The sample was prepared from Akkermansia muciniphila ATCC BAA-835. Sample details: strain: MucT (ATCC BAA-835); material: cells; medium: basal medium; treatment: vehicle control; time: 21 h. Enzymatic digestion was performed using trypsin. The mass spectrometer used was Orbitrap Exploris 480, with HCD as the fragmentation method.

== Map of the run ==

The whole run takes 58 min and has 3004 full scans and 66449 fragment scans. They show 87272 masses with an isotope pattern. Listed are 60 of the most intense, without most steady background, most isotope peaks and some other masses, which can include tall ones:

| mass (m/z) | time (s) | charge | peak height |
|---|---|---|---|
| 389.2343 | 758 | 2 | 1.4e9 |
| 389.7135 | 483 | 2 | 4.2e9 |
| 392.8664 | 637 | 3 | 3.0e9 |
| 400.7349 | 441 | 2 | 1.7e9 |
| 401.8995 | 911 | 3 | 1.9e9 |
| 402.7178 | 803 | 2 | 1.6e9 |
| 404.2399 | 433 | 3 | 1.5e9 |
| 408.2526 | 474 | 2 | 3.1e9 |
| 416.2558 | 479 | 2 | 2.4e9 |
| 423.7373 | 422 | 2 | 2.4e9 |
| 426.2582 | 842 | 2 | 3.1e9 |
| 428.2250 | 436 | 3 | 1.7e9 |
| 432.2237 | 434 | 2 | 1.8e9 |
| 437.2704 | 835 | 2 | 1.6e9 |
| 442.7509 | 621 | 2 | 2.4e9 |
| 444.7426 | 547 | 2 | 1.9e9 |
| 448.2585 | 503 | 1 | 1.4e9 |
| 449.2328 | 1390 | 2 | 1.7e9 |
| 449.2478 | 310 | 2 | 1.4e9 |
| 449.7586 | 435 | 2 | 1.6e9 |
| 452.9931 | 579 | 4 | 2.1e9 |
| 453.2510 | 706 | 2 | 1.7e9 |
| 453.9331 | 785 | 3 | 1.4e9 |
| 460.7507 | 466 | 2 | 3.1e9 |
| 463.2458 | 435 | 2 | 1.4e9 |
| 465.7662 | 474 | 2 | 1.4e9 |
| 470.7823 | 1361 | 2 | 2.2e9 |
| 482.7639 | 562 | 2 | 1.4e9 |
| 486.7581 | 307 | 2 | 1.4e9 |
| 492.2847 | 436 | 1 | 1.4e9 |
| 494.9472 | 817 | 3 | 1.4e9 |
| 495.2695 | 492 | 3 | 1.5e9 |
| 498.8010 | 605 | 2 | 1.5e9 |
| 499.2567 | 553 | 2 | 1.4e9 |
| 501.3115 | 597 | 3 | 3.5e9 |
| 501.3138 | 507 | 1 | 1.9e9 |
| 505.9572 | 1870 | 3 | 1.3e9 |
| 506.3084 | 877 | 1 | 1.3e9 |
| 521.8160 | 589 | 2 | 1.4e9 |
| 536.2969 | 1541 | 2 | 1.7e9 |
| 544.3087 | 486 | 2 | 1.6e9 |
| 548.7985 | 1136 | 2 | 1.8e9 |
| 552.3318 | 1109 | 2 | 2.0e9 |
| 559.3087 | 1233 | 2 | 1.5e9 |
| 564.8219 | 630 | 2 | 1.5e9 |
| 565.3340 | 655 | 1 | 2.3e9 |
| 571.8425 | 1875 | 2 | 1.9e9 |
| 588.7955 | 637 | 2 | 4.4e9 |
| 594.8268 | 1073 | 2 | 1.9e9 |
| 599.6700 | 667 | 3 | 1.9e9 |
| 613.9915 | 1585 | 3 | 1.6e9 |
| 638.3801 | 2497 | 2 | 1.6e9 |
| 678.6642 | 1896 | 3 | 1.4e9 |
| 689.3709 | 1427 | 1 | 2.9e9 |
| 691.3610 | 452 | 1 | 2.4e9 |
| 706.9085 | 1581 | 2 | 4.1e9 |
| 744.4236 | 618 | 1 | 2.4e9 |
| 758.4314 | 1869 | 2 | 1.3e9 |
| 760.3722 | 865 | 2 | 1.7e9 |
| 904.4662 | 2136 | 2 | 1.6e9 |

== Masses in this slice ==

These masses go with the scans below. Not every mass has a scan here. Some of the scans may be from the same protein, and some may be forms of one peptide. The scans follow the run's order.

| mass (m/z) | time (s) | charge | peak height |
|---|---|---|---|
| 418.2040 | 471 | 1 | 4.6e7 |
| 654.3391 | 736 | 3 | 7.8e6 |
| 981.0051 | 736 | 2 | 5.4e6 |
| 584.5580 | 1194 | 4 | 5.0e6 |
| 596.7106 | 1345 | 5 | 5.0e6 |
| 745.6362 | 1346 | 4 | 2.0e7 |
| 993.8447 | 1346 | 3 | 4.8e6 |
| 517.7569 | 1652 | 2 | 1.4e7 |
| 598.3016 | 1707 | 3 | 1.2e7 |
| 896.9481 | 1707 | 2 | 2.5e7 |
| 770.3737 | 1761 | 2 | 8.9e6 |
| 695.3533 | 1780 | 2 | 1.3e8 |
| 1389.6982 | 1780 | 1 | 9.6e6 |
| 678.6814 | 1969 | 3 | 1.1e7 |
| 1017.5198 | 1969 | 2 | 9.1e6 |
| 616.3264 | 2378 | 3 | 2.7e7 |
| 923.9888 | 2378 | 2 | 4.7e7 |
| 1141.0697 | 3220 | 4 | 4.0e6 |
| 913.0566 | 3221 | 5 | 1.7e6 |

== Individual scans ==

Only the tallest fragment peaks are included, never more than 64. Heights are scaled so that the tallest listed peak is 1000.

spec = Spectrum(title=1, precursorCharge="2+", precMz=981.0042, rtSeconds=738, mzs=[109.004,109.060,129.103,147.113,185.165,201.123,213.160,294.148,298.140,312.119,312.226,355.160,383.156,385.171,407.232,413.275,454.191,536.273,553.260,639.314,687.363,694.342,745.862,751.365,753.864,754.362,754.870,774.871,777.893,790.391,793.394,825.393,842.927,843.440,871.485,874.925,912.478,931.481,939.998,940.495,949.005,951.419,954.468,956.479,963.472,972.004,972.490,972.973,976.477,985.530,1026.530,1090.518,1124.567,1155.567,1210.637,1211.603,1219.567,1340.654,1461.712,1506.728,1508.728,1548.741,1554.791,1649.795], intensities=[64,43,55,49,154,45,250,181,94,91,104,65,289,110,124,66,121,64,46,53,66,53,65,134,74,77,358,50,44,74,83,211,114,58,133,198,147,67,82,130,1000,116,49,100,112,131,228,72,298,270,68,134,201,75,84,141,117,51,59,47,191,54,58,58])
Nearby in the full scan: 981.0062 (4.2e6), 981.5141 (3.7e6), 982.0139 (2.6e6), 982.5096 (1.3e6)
Assignments: y1 = 147.11 | y2 = 294.15 | y3 = 407.23 | y4 = 536.27 | y6 = 694.34 | y7 = 751.37 | y9 = 976.48 | y10 = 1090.52 | y11 = 1219.57 | y13 = 1461.71 | y14 = 1548.74 | y14++ = 774.87 | y15 = 1649.80 | y15++ = 825.39 | y16++ = 874.93 | y17++ = 931.48 | b2 = 213.16 | b3 = 312.23 | b4 = 413.28 | b8 = 871.49 | b9 = 985.53 | b11 = 1210.64 | b15 = 1554.79 | b15++ = 777.89 | y1-H2O = 129.10 | y7-CH4SO = 687.36 | y9-CH4SO = 912.48 | y11-CH4SO = 1155.57 | y15-CH4SO++ = 793.39 | y16-CH4SO++ = 842.93 | a2 = 185.17 | precursor-CH4SO++ = 949.01 | precursor-H2O++ = 972.00 | precursor-NH3++ = 972.49 | int(VT) = 201.12
Possible peptides: {"VIVTSNKENPQGSAEIM(ox)K": "very high, 99%"}

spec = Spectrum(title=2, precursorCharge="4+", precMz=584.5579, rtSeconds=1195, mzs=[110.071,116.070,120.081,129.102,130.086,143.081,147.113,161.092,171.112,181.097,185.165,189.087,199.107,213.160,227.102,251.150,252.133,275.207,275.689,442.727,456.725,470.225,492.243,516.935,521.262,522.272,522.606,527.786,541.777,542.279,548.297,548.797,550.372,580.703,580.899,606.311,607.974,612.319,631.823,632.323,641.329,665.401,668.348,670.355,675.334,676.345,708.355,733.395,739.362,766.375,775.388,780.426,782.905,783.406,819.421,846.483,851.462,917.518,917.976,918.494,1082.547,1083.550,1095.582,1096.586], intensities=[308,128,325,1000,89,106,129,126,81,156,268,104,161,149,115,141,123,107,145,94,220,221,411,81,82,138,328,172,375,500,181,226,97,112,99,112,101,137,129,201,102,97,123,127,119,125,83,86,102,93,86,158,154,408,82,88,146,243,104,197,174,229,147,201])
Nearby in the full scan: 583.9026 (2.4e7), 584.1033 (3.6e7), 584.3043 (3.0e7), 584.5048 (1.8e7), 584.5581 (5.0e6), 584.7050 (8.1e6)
Assignments: y5 = 668.35 | y18+++ = 675.33 | y19+++ = 708.36 | b2 = 213.16 | a2 = 185.17
Possible peptides: {"VIVTSNKENPQGSAEIMKAYR": "low, 50%"}

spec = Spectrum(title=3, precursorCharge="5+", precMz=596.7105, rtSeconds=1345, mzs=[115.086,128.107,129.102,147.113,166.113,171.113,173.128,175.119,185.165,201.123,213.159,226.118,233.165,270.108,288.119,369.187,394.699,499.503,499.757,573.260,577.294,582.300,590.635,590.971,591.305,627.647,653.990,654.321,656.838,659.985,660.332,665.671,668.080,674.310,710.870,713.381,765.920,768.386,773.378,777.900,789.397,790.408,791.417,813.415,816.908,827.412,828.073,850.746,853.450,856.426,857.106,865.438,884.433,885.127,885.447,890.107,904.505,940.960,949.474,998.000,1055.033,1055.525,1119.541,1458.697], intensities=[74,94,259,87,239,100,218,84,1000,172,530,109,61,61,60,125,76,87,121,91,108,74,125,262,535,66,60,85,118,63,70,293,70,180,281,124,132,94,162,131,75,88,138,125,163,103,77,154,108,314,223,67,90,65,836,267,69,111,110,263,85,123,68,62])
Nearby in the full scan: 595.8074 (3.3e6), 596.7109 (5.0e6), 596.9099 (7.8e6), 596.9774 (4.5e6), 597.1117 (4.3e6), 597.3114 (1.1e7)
Relative to scan 1, this peptide measures about 1018.52 Da heavier. Recurring here: scan 1's b2, b15++ and y1.
Assignments: y1 = 147.11 | y11++ = 656.84 | y14++ = 813.42 | y16++ = 885.45 | y16+++ = 590.64 | y17++ = 949.47 | y18++ = 998.00 | y18+++ = 665.67 | y19++ = 1055.03 | y20++ = 1119.54 | y21+++ = 789.40 | y22+++ = 827.41 | y23+++ = 856.43 | y24+++ = 890.11 | b2 = 213.16 | b14++ = 713.38 | b15++ = 777.90 | y1-H2O = 129.10 | y2-NH3 = 201.12 | y17-NH3++ = 940.96 | a2 = 185.17 | int(PQ) = 226.12 | int(SAE-H2O) = 270.11 | int(SAE) = 288.12 | y16+++ 13C = 590.97 | y16+++ 13C2 = 591.31
Possible peptides: {"VIVTSNKENPQGSAEIMKAYRESQTAK": "very high, 99%"}

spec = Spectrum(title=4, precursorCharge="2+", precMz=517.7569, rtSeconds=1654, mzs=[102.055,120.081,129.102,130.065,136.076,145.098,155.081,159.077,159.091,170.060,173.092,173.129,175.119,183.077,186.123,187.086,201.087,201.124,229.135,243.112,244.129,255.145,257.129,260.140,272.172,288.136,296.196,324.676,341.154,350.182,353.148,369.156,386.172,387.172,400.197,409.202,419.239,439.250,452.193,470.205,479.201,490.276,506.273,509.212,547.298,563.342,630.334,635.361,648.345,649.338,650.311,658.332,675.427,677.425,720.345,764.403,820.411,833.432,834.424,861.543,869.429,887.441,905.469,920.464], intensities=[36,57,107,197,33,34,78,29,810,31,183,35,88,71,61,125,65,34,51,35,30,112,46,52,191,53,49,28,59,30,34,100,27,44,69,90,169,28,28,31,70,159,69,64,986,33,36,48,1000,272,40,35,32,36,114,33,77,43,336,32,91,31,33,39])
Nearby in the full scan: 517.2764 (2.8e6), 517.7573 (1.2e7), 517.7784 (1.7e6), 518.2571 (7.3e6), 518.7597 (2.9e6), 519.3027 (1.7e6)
Assignments: y1 = 175.12 | y2 = 272.17 | y3 = 419.24 | y4 = 490.28 | y5 = 547.30 | y6 = 648.35 | y6++ = 324.68 | y7 = 834.42 | y8 = 905.47 | b2 = 201.09 | y2-NH3 = 255.15 | y6-H2O = 630.33 | y7-NH3++ = 409.20 | b2-H2O = 183.08 | b3-H2O = 369.16 | b4-H2O = 470.21 | a1 = 102.06 | a2 = 173.09 | int(TG) = 159.08 | int(WT-CO) = 260.14 | int(WT) = 288.14 | immonium F = 120.08 | immonium W = 159.09
Possible peptides: {"EAWTGAFPR": "very high, 99%"}

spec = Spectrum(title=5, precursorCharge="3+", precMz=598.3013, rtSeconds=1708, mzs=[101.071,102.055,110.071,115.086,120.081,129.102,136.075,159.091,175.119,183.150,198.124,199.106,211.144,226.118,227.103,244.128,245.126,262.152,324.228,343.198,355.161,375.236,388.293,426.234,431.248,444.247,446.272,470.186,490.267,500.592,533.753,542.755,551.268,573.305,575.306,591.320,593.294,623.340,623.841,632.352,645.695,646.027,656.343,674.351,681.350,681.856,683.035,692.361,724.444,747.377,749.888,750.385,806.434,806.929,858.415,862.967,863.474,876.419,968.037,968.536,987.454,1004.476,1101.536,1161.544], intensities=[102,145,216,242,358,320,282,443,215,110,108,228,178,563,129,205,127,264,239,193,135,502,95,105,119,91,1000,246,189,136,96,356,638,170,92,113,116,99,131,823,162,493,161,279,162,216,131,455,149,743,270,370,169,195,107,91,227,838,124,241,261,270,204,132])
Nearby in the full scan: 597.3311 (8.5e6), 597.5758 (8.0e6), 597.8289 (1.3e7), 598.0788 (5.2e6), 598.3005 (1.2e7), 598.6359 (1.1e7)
Assignments: y1 = 175.12 | y2 = 262.15 | y3 = 375.24 | y4 = 446.27 | y5 = 632.35 | y6 = 747.38 | y7 = 876.42 | y8 = 1004.48 | y9 = 1101.54 | y9++ = 551.27 | b2 = 244.13 | b3 = 343.20 | b4 = 490.27 | b5 = 591.32 | b6 = 692.36 | b10 = 1161.54 | y2-NH3 = 245.13 | y7-H2O = 858.42 | y8-NH3 = 987.45 | y9-NH3++ = 542.76 | b2-H2O = 226.12 | b2-NH3 = 227.10 | b5-H2O = 573.31 | b6-H2O = 674.35 | int(TP) = 199.11 | int(PQE) = 355.16 | int(PQED) = 470.19 | immonium Q = 101.07 | immonium E = 102.06 | immonium F = 120.08 | immonium W = 159.09
Possible peptides: {"DKVFTTPQEDWAISR": "very high, 99%"}

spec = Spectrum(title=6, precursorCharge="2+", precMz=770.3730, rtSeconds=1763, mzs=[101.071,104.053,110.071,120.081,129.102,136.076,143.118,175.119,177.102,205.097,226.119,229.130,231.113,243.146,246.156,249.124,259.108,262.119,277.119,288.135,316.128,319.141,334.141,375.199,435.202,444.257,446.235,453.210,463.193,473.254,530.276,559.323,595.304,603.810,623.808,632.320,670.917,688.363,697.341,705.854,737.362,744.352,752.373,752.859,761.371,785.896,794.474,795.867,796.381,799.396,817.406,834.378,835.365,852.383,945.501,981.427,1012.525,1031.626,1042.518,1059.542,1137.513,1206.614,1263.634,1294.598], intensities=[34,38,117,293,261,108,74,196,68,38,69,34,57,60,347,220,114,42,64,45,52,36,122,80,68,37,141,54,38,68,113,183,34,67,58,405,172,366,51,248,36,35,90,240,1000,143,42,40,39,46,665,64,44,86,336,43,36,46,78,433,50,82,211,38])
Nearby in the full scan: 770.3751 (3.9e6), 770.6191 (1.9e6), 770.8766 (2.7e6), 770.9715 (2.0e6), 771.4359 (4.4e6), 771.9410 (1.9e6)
Assignments: y1 = 175.12 | y2 = 246.16 | y3 = 375.20 | y4 = 446.24 | y5 = 559.32 | y6 = 688.36 | y7 = 817.41 | y8 = 945.50 | y8++ = 473.25 | y9 = 1059.54 | y9++ = 530.28 | y10 = 1206.61 | y10++ = 603.81 | y11 = 1263.63 | y11++ = 632.32 | y12++ = 705.85 | b2 = 277.12 | b3 = 334.14 | b7 = 852.38 | b8 = 981.43 | b11 = 1294.60 | y2-NH3 = 229.13 | y7-H2O = 799.40 | y9-NH3 = 1042.52 | y11-NH3++ = 623.81 | y12-NH3++ = 697.34 | b2-H2O = 259.11 | b3-H2O = 316.13 | b4-H2O = 463.19 | b7-H2O = 834.38 | b7-NH3 = 835.37 | a2 = 249.12 | precursor-H2O++ = 761.37 | int(FG-CO) = 177.10 | int(FG) = 205.10 | int(NK) = 243.15 | int(FN) = 262.12 | int(GFN) = 319.14 | immonium F = 120.08
Possible peptides: {"EFGFNKEELAEAR": "very high, 99%"}

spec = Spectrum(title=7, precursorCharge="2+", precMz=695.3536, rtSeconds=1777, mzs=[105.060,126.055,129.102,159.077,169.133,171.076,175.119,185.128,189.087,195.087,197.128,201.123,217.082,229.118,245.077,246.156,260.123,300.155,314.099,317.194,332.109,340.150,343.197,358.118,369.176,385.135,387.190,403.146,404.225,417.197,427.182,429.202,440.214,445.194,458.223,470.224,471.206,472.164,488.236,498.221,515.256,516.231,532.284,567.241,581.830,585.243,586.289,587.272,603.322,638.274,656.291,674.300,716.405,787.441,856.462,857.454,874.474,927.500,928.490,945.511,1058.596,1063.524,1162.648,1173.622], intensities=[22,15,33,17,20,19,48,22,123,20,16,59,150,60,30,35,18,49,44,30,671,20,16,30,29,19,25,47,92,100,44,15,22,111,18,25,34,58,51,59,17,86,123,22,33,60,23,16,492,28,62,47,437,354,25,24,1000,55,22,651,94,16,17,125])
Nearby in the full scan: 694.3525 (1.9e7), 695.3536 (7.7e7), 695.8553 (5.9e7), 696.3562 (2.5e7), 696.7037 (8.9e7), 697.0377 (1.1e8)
Assignments: y1 = 175.12 | y2 = 246.16 | y3 = 317.19 | y4 = 404.23 | y5 = 532.28 | y6 = 603.32 | y7 = 716.41 | y8 = 787.44 | y9 = 874.47 | y10 = 945.51 | y11 = 1058.60 | y12 = 1173.62 | b2 = 217.08 | b3 = 332.11 | b4 = 445.19 | b5 = 516.23 | b7 = 674.30 | y5-NH3 = 515.26 | y6-NH3 = 586.29 | y9-H2O = 856.46 | y9-NH3 = 857.45 | y10-H2O = 927.50 | y10-NH3 = 928.49 | b3-H2O = 314.10 | b4-H2O = 427.18 | b5-H2O = 498.22 | b7-H2O = 656.29 | a2 = 189.09 | a4 = 417.20 | a5 = 488.24 | int(AS) = 159.08 | int(LA) = 185.13 | int(DL-CO) = 201.12 | int(DL) = 229.12 | int(ED) = 245.08 | int(DLA) = 300.16 | int(LASA) = 343.20 | int(DLAS) = 387.19
Possible peptides: {"SEDLASAIAQSAAR": "very high, 99%"}

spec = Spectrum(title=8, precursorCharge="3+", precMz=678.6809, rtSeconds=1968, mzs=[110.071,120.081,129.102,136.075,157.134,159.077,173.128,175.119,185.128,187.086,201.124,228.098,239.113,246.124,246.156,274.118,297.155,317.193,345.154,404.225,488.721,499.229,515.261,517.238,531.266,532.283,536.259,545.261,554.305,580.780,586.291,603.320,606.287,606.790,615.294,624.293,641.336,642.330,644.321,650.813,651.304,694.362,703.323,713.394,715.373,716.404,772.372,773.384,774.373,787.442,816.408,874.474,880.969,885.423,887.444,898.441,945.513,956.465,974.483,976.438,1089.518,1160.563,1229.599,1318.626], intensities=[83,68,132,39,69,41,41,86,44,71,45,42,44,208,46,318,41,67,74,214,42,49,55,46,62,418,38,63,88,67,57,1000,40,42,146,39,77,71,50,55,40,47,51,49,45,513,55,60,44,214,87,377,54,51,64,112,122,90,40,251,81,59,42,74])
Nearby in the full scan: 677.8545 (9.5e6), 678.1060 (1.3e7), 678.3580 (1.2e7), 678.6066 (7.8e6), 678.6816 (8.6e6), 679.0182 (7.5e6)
Against scan 7, this peptide measures about 644.33 Da heavier. Shared peaks include that scan's y3, y4, y5, y6, y7, y8, y9 and y10. Moved by the same mass: that scan's b3 to 976.44 (b9 here), b4 to 1089.52 (b10 here), b5 to 1160.56 (b11 here), b7 to 1318.63 (b13 here).
Assignments: y1 = 175.12 | y2 = 246.16 | y3 = 317.19 | y4 = 404.23 | y5 = 532.28 | y6 = 603.32 | y7 = 716.40 | y8 = 787.44 | y9 = 874.47 | y10 = 945.51 | y18++ = 880.97 | b2 = 274.12 | b3 = 345.15 | b5 = 517.24 | b9 = 976.44 | b9++ = 488.72 | b10 = 1089.52 | b10++ = 545.26 | b11 = 1160.56 | b11++ = 580.78 | b12++ = 624.29 | b13 = 1318.63 | y5-NH3 = 515.26 | y6-NH3 = 586.29 | b5-H2O = 499.23 | b10-H2O++ = 536.26 | b12-H2O++ = 615.29 | b13-H2O++ = 650.81 | b13-NH3++ = 651.30 | a2 = 246.12 | int(LA-CO) = 157.13 | int(AS) = 159.08 | int(LA) = 185.13
Possible peptides: {"SWATAKSEDLASAIAQSAAR": "very high, 99%"}
Apparently also in the isolation window: AGRTDVLKVMNEAIAAPAQMSPNAPR (4+), giving y5 = 554.31 | y6 = 641.34 | b7 = 713.39 | y7 = 772.37

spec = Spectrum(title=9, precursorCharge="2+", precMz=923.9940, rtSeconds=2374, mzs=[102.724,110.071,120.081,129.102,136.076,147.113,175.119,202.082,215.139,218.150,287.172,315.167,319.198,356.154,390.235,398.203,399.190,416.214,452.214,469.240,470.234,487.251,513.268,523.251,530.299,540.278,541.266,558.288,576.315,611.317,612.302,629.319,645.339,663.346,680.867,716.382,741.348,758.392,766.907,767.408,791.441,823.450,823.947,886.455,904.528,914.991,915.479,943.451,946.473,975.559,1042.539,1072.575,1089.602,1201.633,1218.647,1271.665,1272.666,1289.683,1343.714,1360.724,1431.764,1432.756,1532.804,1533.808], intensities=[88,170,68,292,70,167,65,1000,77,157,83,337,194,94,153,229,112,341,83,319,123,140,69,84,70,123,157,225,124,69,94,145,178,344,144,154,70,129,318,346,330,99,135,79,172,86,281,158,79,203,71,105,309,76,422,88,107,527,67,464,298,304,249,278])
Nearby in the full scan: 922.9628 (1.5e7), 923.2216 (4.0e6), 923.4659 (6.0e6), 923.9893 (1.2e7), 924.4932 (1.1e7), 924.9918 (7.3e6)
Assignments: y1 = 147.11 | y2 = 218.15 | y3 = 319.20 | y4 = 390.24 | y5 = 576.32 | y6 = 663.35 | y7 = 791.44 | y8 = 904.53 | y9 = 975.56 | y10 = 1089.60 | y11 = 1218.65 | y12 = 1289.68 | y13 = 1360.72 | y13++ = 680.87 | y14 = 1431.76 | y14++ = 716.38 | y15 = 1532.80 | y15++ = 766.91 | y16++ = 823.45 | b2 = 202.08 | b3 = 315.17 | b4 = 416.21 | b5 = 487.25 | b6 = 558.29 | b7 = 629.32 | b10 = 943.45 | b13 = 1271.67 | y1-H2O = 129.10 | y10-NH3 = 1072.58 | y12-NH3 = 1272.67 | y15-NH3++ = 758.39 | b4-H2O = 398.20 | b4-NH3 = 399.19 | b5-H2O = 469.24 | b6-H2O = 540.28 | b6-NH3 = 541.27 | b7-H2O = 611.32 | b7-NH3 = 612.30 | b8-NH3 = 741.35 | a3 = 287.17 | precursor-NH3++ = 915.48 | int(IT) = 215.14 | y15++ 13C = 767.41 | y16++ 13C = 823.95 | y14 13C = 1432.76 | y15 13C = 1533.81
Possible peptides: {"SNITAAAENAIKSWATAK": "high, 90%"}

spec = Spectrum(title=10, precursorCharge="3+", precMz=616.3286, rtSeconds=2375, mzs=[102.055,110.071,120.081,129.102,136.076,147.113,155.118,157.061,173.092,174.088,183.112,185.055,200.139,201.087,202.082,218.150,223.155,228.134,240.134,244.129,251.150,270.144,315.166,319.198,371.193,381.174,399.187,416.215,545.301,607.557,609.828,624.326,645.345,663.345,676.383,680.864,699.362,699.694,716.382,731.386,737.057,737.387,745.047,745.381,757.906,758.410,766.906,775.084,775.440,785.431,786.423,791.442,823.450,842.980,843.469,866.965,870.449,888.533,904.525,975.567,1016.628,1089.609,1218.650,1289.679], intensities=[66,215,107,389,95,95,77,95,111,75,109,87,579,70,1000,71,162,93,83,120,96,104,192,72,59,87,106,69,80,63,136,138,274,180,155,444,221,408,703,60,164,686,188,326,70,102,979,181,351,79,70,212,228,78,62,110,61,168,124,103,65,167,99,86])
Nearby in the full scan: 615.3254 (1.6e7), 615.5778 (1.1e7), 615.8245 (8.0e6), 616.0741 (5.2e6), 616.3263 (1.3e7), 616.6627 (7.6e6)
The same neutral mass as scan 9, at another charge and at about the same time. Recurring here: scan 9's y9, y10, y11, y12, y13++, y14++, y15++ and y16++.
Assignments: y1 = 147.11 | y2 = 218.15 | y3 = 319.20 | y6 = 663.35 | y7 = 791.44 | y8 = 904.53 | y9 = 975.57 | y10 = 1089.61 | y10++ = 545.30 | y11 = 1218.65 | y11++ = 609.83 | y12 = 1289.68 | y12++ = 645.35 | y13++ = 680.86 | y14++ = 716.38 | y15++ = 766.91 | y16++ = 823.45 | b2 = 202.08 | b3 = 315.17 | b4 = 416.22 | y1-H2O = 129.10 | y2-H2O = 200.14 | y15-H2O++ = 757.91 | b2-NH3 = 185.06 | b4-NH3 = 399.19 | a2 = 174.09 | int(TA) = 173.09 | int(AE) = 201.09 | int(NI) = 228.13 | int(TAA) = 244.13 | immonium E = 102.06 | y15-H2O++ 13C = 758.41
Possible peptides: {"SNITAAAENAIKSWATAK": "very high, 99%"}

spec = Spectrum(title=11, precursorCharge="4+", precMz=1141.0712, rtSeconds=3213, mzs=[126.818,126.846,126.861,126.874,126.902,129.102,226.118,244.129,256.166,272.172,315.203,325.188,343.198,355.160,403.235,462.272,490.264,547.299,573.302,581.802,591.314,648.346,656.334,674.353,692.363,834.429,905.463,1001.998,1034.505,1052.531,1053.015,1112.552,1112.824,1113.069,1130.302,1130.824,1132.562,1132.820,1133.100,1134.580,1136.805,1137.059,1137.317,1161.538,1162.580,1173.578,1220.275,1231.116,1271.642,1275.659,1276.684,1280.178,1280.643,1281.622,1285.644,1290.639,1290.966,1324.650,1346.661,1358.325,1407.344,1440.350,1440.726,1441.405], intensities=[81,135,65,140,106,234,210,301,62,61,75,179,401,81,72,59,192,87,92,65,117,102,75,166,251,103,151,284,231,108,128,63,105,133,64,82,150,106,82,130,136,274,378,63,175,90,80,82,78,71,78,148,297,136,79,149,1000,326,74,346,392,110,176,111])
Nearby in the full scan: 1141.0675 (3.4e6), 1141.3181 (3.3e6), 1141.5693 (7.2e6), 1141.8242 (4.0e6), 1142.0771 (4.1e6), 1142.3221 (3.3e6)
Relative to scan 5, this peptide measures about 2768.37 Da heavier. The peaks in common include that scan's b2, b3, b4, b5, b6 and b10.
Assignments: y2 = 272.17 | y5 = 547.30 | y6 = 648.35 | y7 = 834.43 | y8 = 905.46 | y9 = 1034.51 | y10++ = 581.80 | y34+++ = 1290.64 | b2 = 244.13 | b3 = 343.20 | b4 = 490.26 | b5 = 591.31 | b6 = 692.36 | b10 = 1161.54 | b17++ = 1002.00 | b2-H2O = 226.12 | b3-H2O = 325.19 | b5-H2O = 573.30 | b6-H2O = 674.35 | a3 = 315.20 | a4 = 462.27 | precursor-NH3++++ = 1136.81 | int(AAL) = 256.17 | int(PQE) = 355.16 | precursor-NH3++++ 13C = 1137.06 | precursor-NH3++++ 13C2 = 1137.32
Possible peptides: {"DKVFTTPQEDWAISREVVENLTPEQCQAALKEAWTGAFPR": "high, 90%"}

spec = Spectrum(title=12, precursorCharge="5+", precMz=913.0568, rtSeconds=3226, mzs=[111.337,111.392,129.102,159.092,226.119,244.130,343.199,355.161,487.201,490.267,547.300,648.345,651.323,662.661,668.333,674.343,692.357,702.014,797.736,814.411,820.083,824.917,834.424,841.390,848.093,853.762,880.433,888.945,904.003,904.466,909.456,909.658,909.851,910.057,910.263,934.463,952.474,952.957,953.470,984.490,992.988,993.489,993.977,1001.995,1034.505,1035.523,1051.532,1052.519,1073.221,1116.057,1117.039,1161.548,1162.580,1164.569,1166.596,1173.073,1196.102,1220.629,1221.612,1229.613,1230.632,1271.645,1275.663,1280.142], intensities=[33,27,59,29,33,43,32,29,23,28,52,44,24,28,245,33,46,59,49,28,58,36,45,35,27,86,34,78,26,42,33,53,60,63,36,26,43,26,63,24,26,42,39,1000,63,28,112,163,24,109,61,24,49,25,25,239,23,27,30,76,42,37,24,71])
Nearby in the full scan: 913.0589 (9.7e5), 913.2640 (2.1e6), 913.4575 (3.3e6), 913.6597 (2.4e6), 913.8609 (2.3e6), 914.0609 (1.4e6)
The same neutral mass as scan 11, in a different charge state and at about the same time. Recurring here: scan 11's b4, b6, b10, b17++, y5, y6, y7 and y9.
Assignments: y5 = 547.30 | y6 = 648.35 | y7 = 834.42 | y9 = 1034.51 | y15++ = 824.92 | y16++ = 888.95 | y17++ = 953.47 | y19++ = 1052.52 | y19+++ = 702.01 | b2 = 244.13 | b3 = 343.20 | b4 = 490.27 | b6 = 692.36 | b10 = 1161.55 | b16++ = 952.47 | b17++ = 1002.00 | b17+++ = 668.33 | b18++ = 1051.53 | b19++ = 1116.06 | b20++ = 1173.07 | b21++ = 1229.61 | b21+++ = 820.08 | b22++ = 1280.14 | b22+++ = 853.76 | y16-NH3++ = 880.43 | y22-H2O++ = 1221.61 | b2-H2O = 226.12 | b6-H2O = 674.34 | b17-H2O++ = 992.99 | b17-NH3++ = 993.49 | b20-NH3++ = 1164.57 | b21-H2O++ = 1220.63 | b22-NH3++ = 1271.65 | precursor-H2O^5 = 909.46 | precursor-NH3^5 = 909.66 | int(PQE) = 355.16 | immonium W = 159.09 | precursor-NH3^5 13C = 909.85 | precursor-NH3^5 13C2 = 910.06 | precursor-NH3^5 13C3 = 910.26
Possible peptides: {"DKVFTTPQEDWAISREVVENLTPEQCQAALKEAWTGAFPR": "very high, 99%"}

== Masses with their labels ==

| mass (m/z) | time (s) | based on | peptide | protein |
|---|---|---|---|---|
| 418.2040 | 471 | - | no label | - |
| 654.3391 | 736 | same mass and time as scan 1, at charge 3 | VIVTSNKENPQGSAEIM(ox)K | Peptidase M16 domain protein (B2UPD6) |
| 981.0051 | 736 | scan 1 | VIVTSNKENPQGSAEIM(ox)K | Peptidase M16 domain protein (B2UPD6) |
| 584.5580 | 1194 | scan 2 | VIVTSNKENPQGSAEIMKAYR (uncertain) | Peptidase M16 domain protein (B2UPD6), if the peptide is right |
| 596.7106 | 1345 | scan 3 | VIVTSNKENPQGSAEIMKAYRESQTAK | Peptidase M16 domain protein (B2UPD6) |
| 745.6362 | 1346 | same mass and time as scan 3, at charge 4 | VIVTSNKENPQGSAEIMKAYRESQTAK | Peptidase M16 domain protein (B2UPD6) |
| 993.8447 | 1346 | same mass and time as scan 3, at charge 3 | VIVTSNKENPQGSAEIMKAYRESQTAK | Peptidase M16 domain protein (B2UPD6) |
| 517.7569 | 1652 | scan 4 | EAWTGAFPR | Peptidase M16 domain protein (B2UPD6) |
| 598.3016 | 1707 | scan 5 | DKVFTTPQEDWAISR | Peptidase M16 domain protein (B2UPD6) |
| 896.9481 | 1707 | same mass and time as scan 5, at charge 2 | DKVFTTPQEDWAISR | Peptidase M16 domain protein (B2UPD6) |
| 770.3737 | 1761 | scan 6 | EFGFNKEELAEAR | Peptidase M16 domain protein (B2UPD6) |
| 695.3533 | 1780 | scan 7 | SEDLASAIAQSAAR | Peptidase M16 domain protein (B2UPD6) |
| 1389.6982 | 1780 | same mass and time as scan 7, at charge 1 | SEDLASAIAQSAAR | Peptidase M16 domain protein (B2UPD6) |
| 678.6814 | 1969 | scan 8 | SWATAKSEDLASAIAQSAAR | Peptidase M16 domain protein (B2UPD6) |
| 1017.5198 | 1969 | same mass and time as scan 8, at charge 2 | SWATAKSEDLASAIAQSAAR | Peptidase M16 domain protein (B2UPD6) |
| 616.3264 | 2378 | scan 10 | SNITAAAENAIKSWATAK | Peptidase M16 domain protein (B2UPD6) |
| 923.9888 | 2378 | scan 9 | SNITAAAENAIKSWATAK | Peptidase M16 domain protein (B2UPD6) |
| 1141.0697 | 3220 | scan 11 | DKVFTTPQEDWAISREVVENLTPEQCQAALKEAWTGAFPR | Peptidase M16 domain protein (B2UPD6) |
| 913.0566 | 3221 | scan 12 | DKVFTTPQEDWAISREVVENLTPEQCQAALKEAWTGAFPR | Peptidase M16 domain protein (B2UPD6) |

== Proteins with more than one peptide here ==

- Scans 1, 3, 4, 5, 6, 7, 8, 9, 10, 11 and 12: 9 peptides of Peptidase M16 domain protein (Amuc_0576, B2UPD6). These scans cover residues 353-464 of its 1442 residues. Scan 2 may belong here too.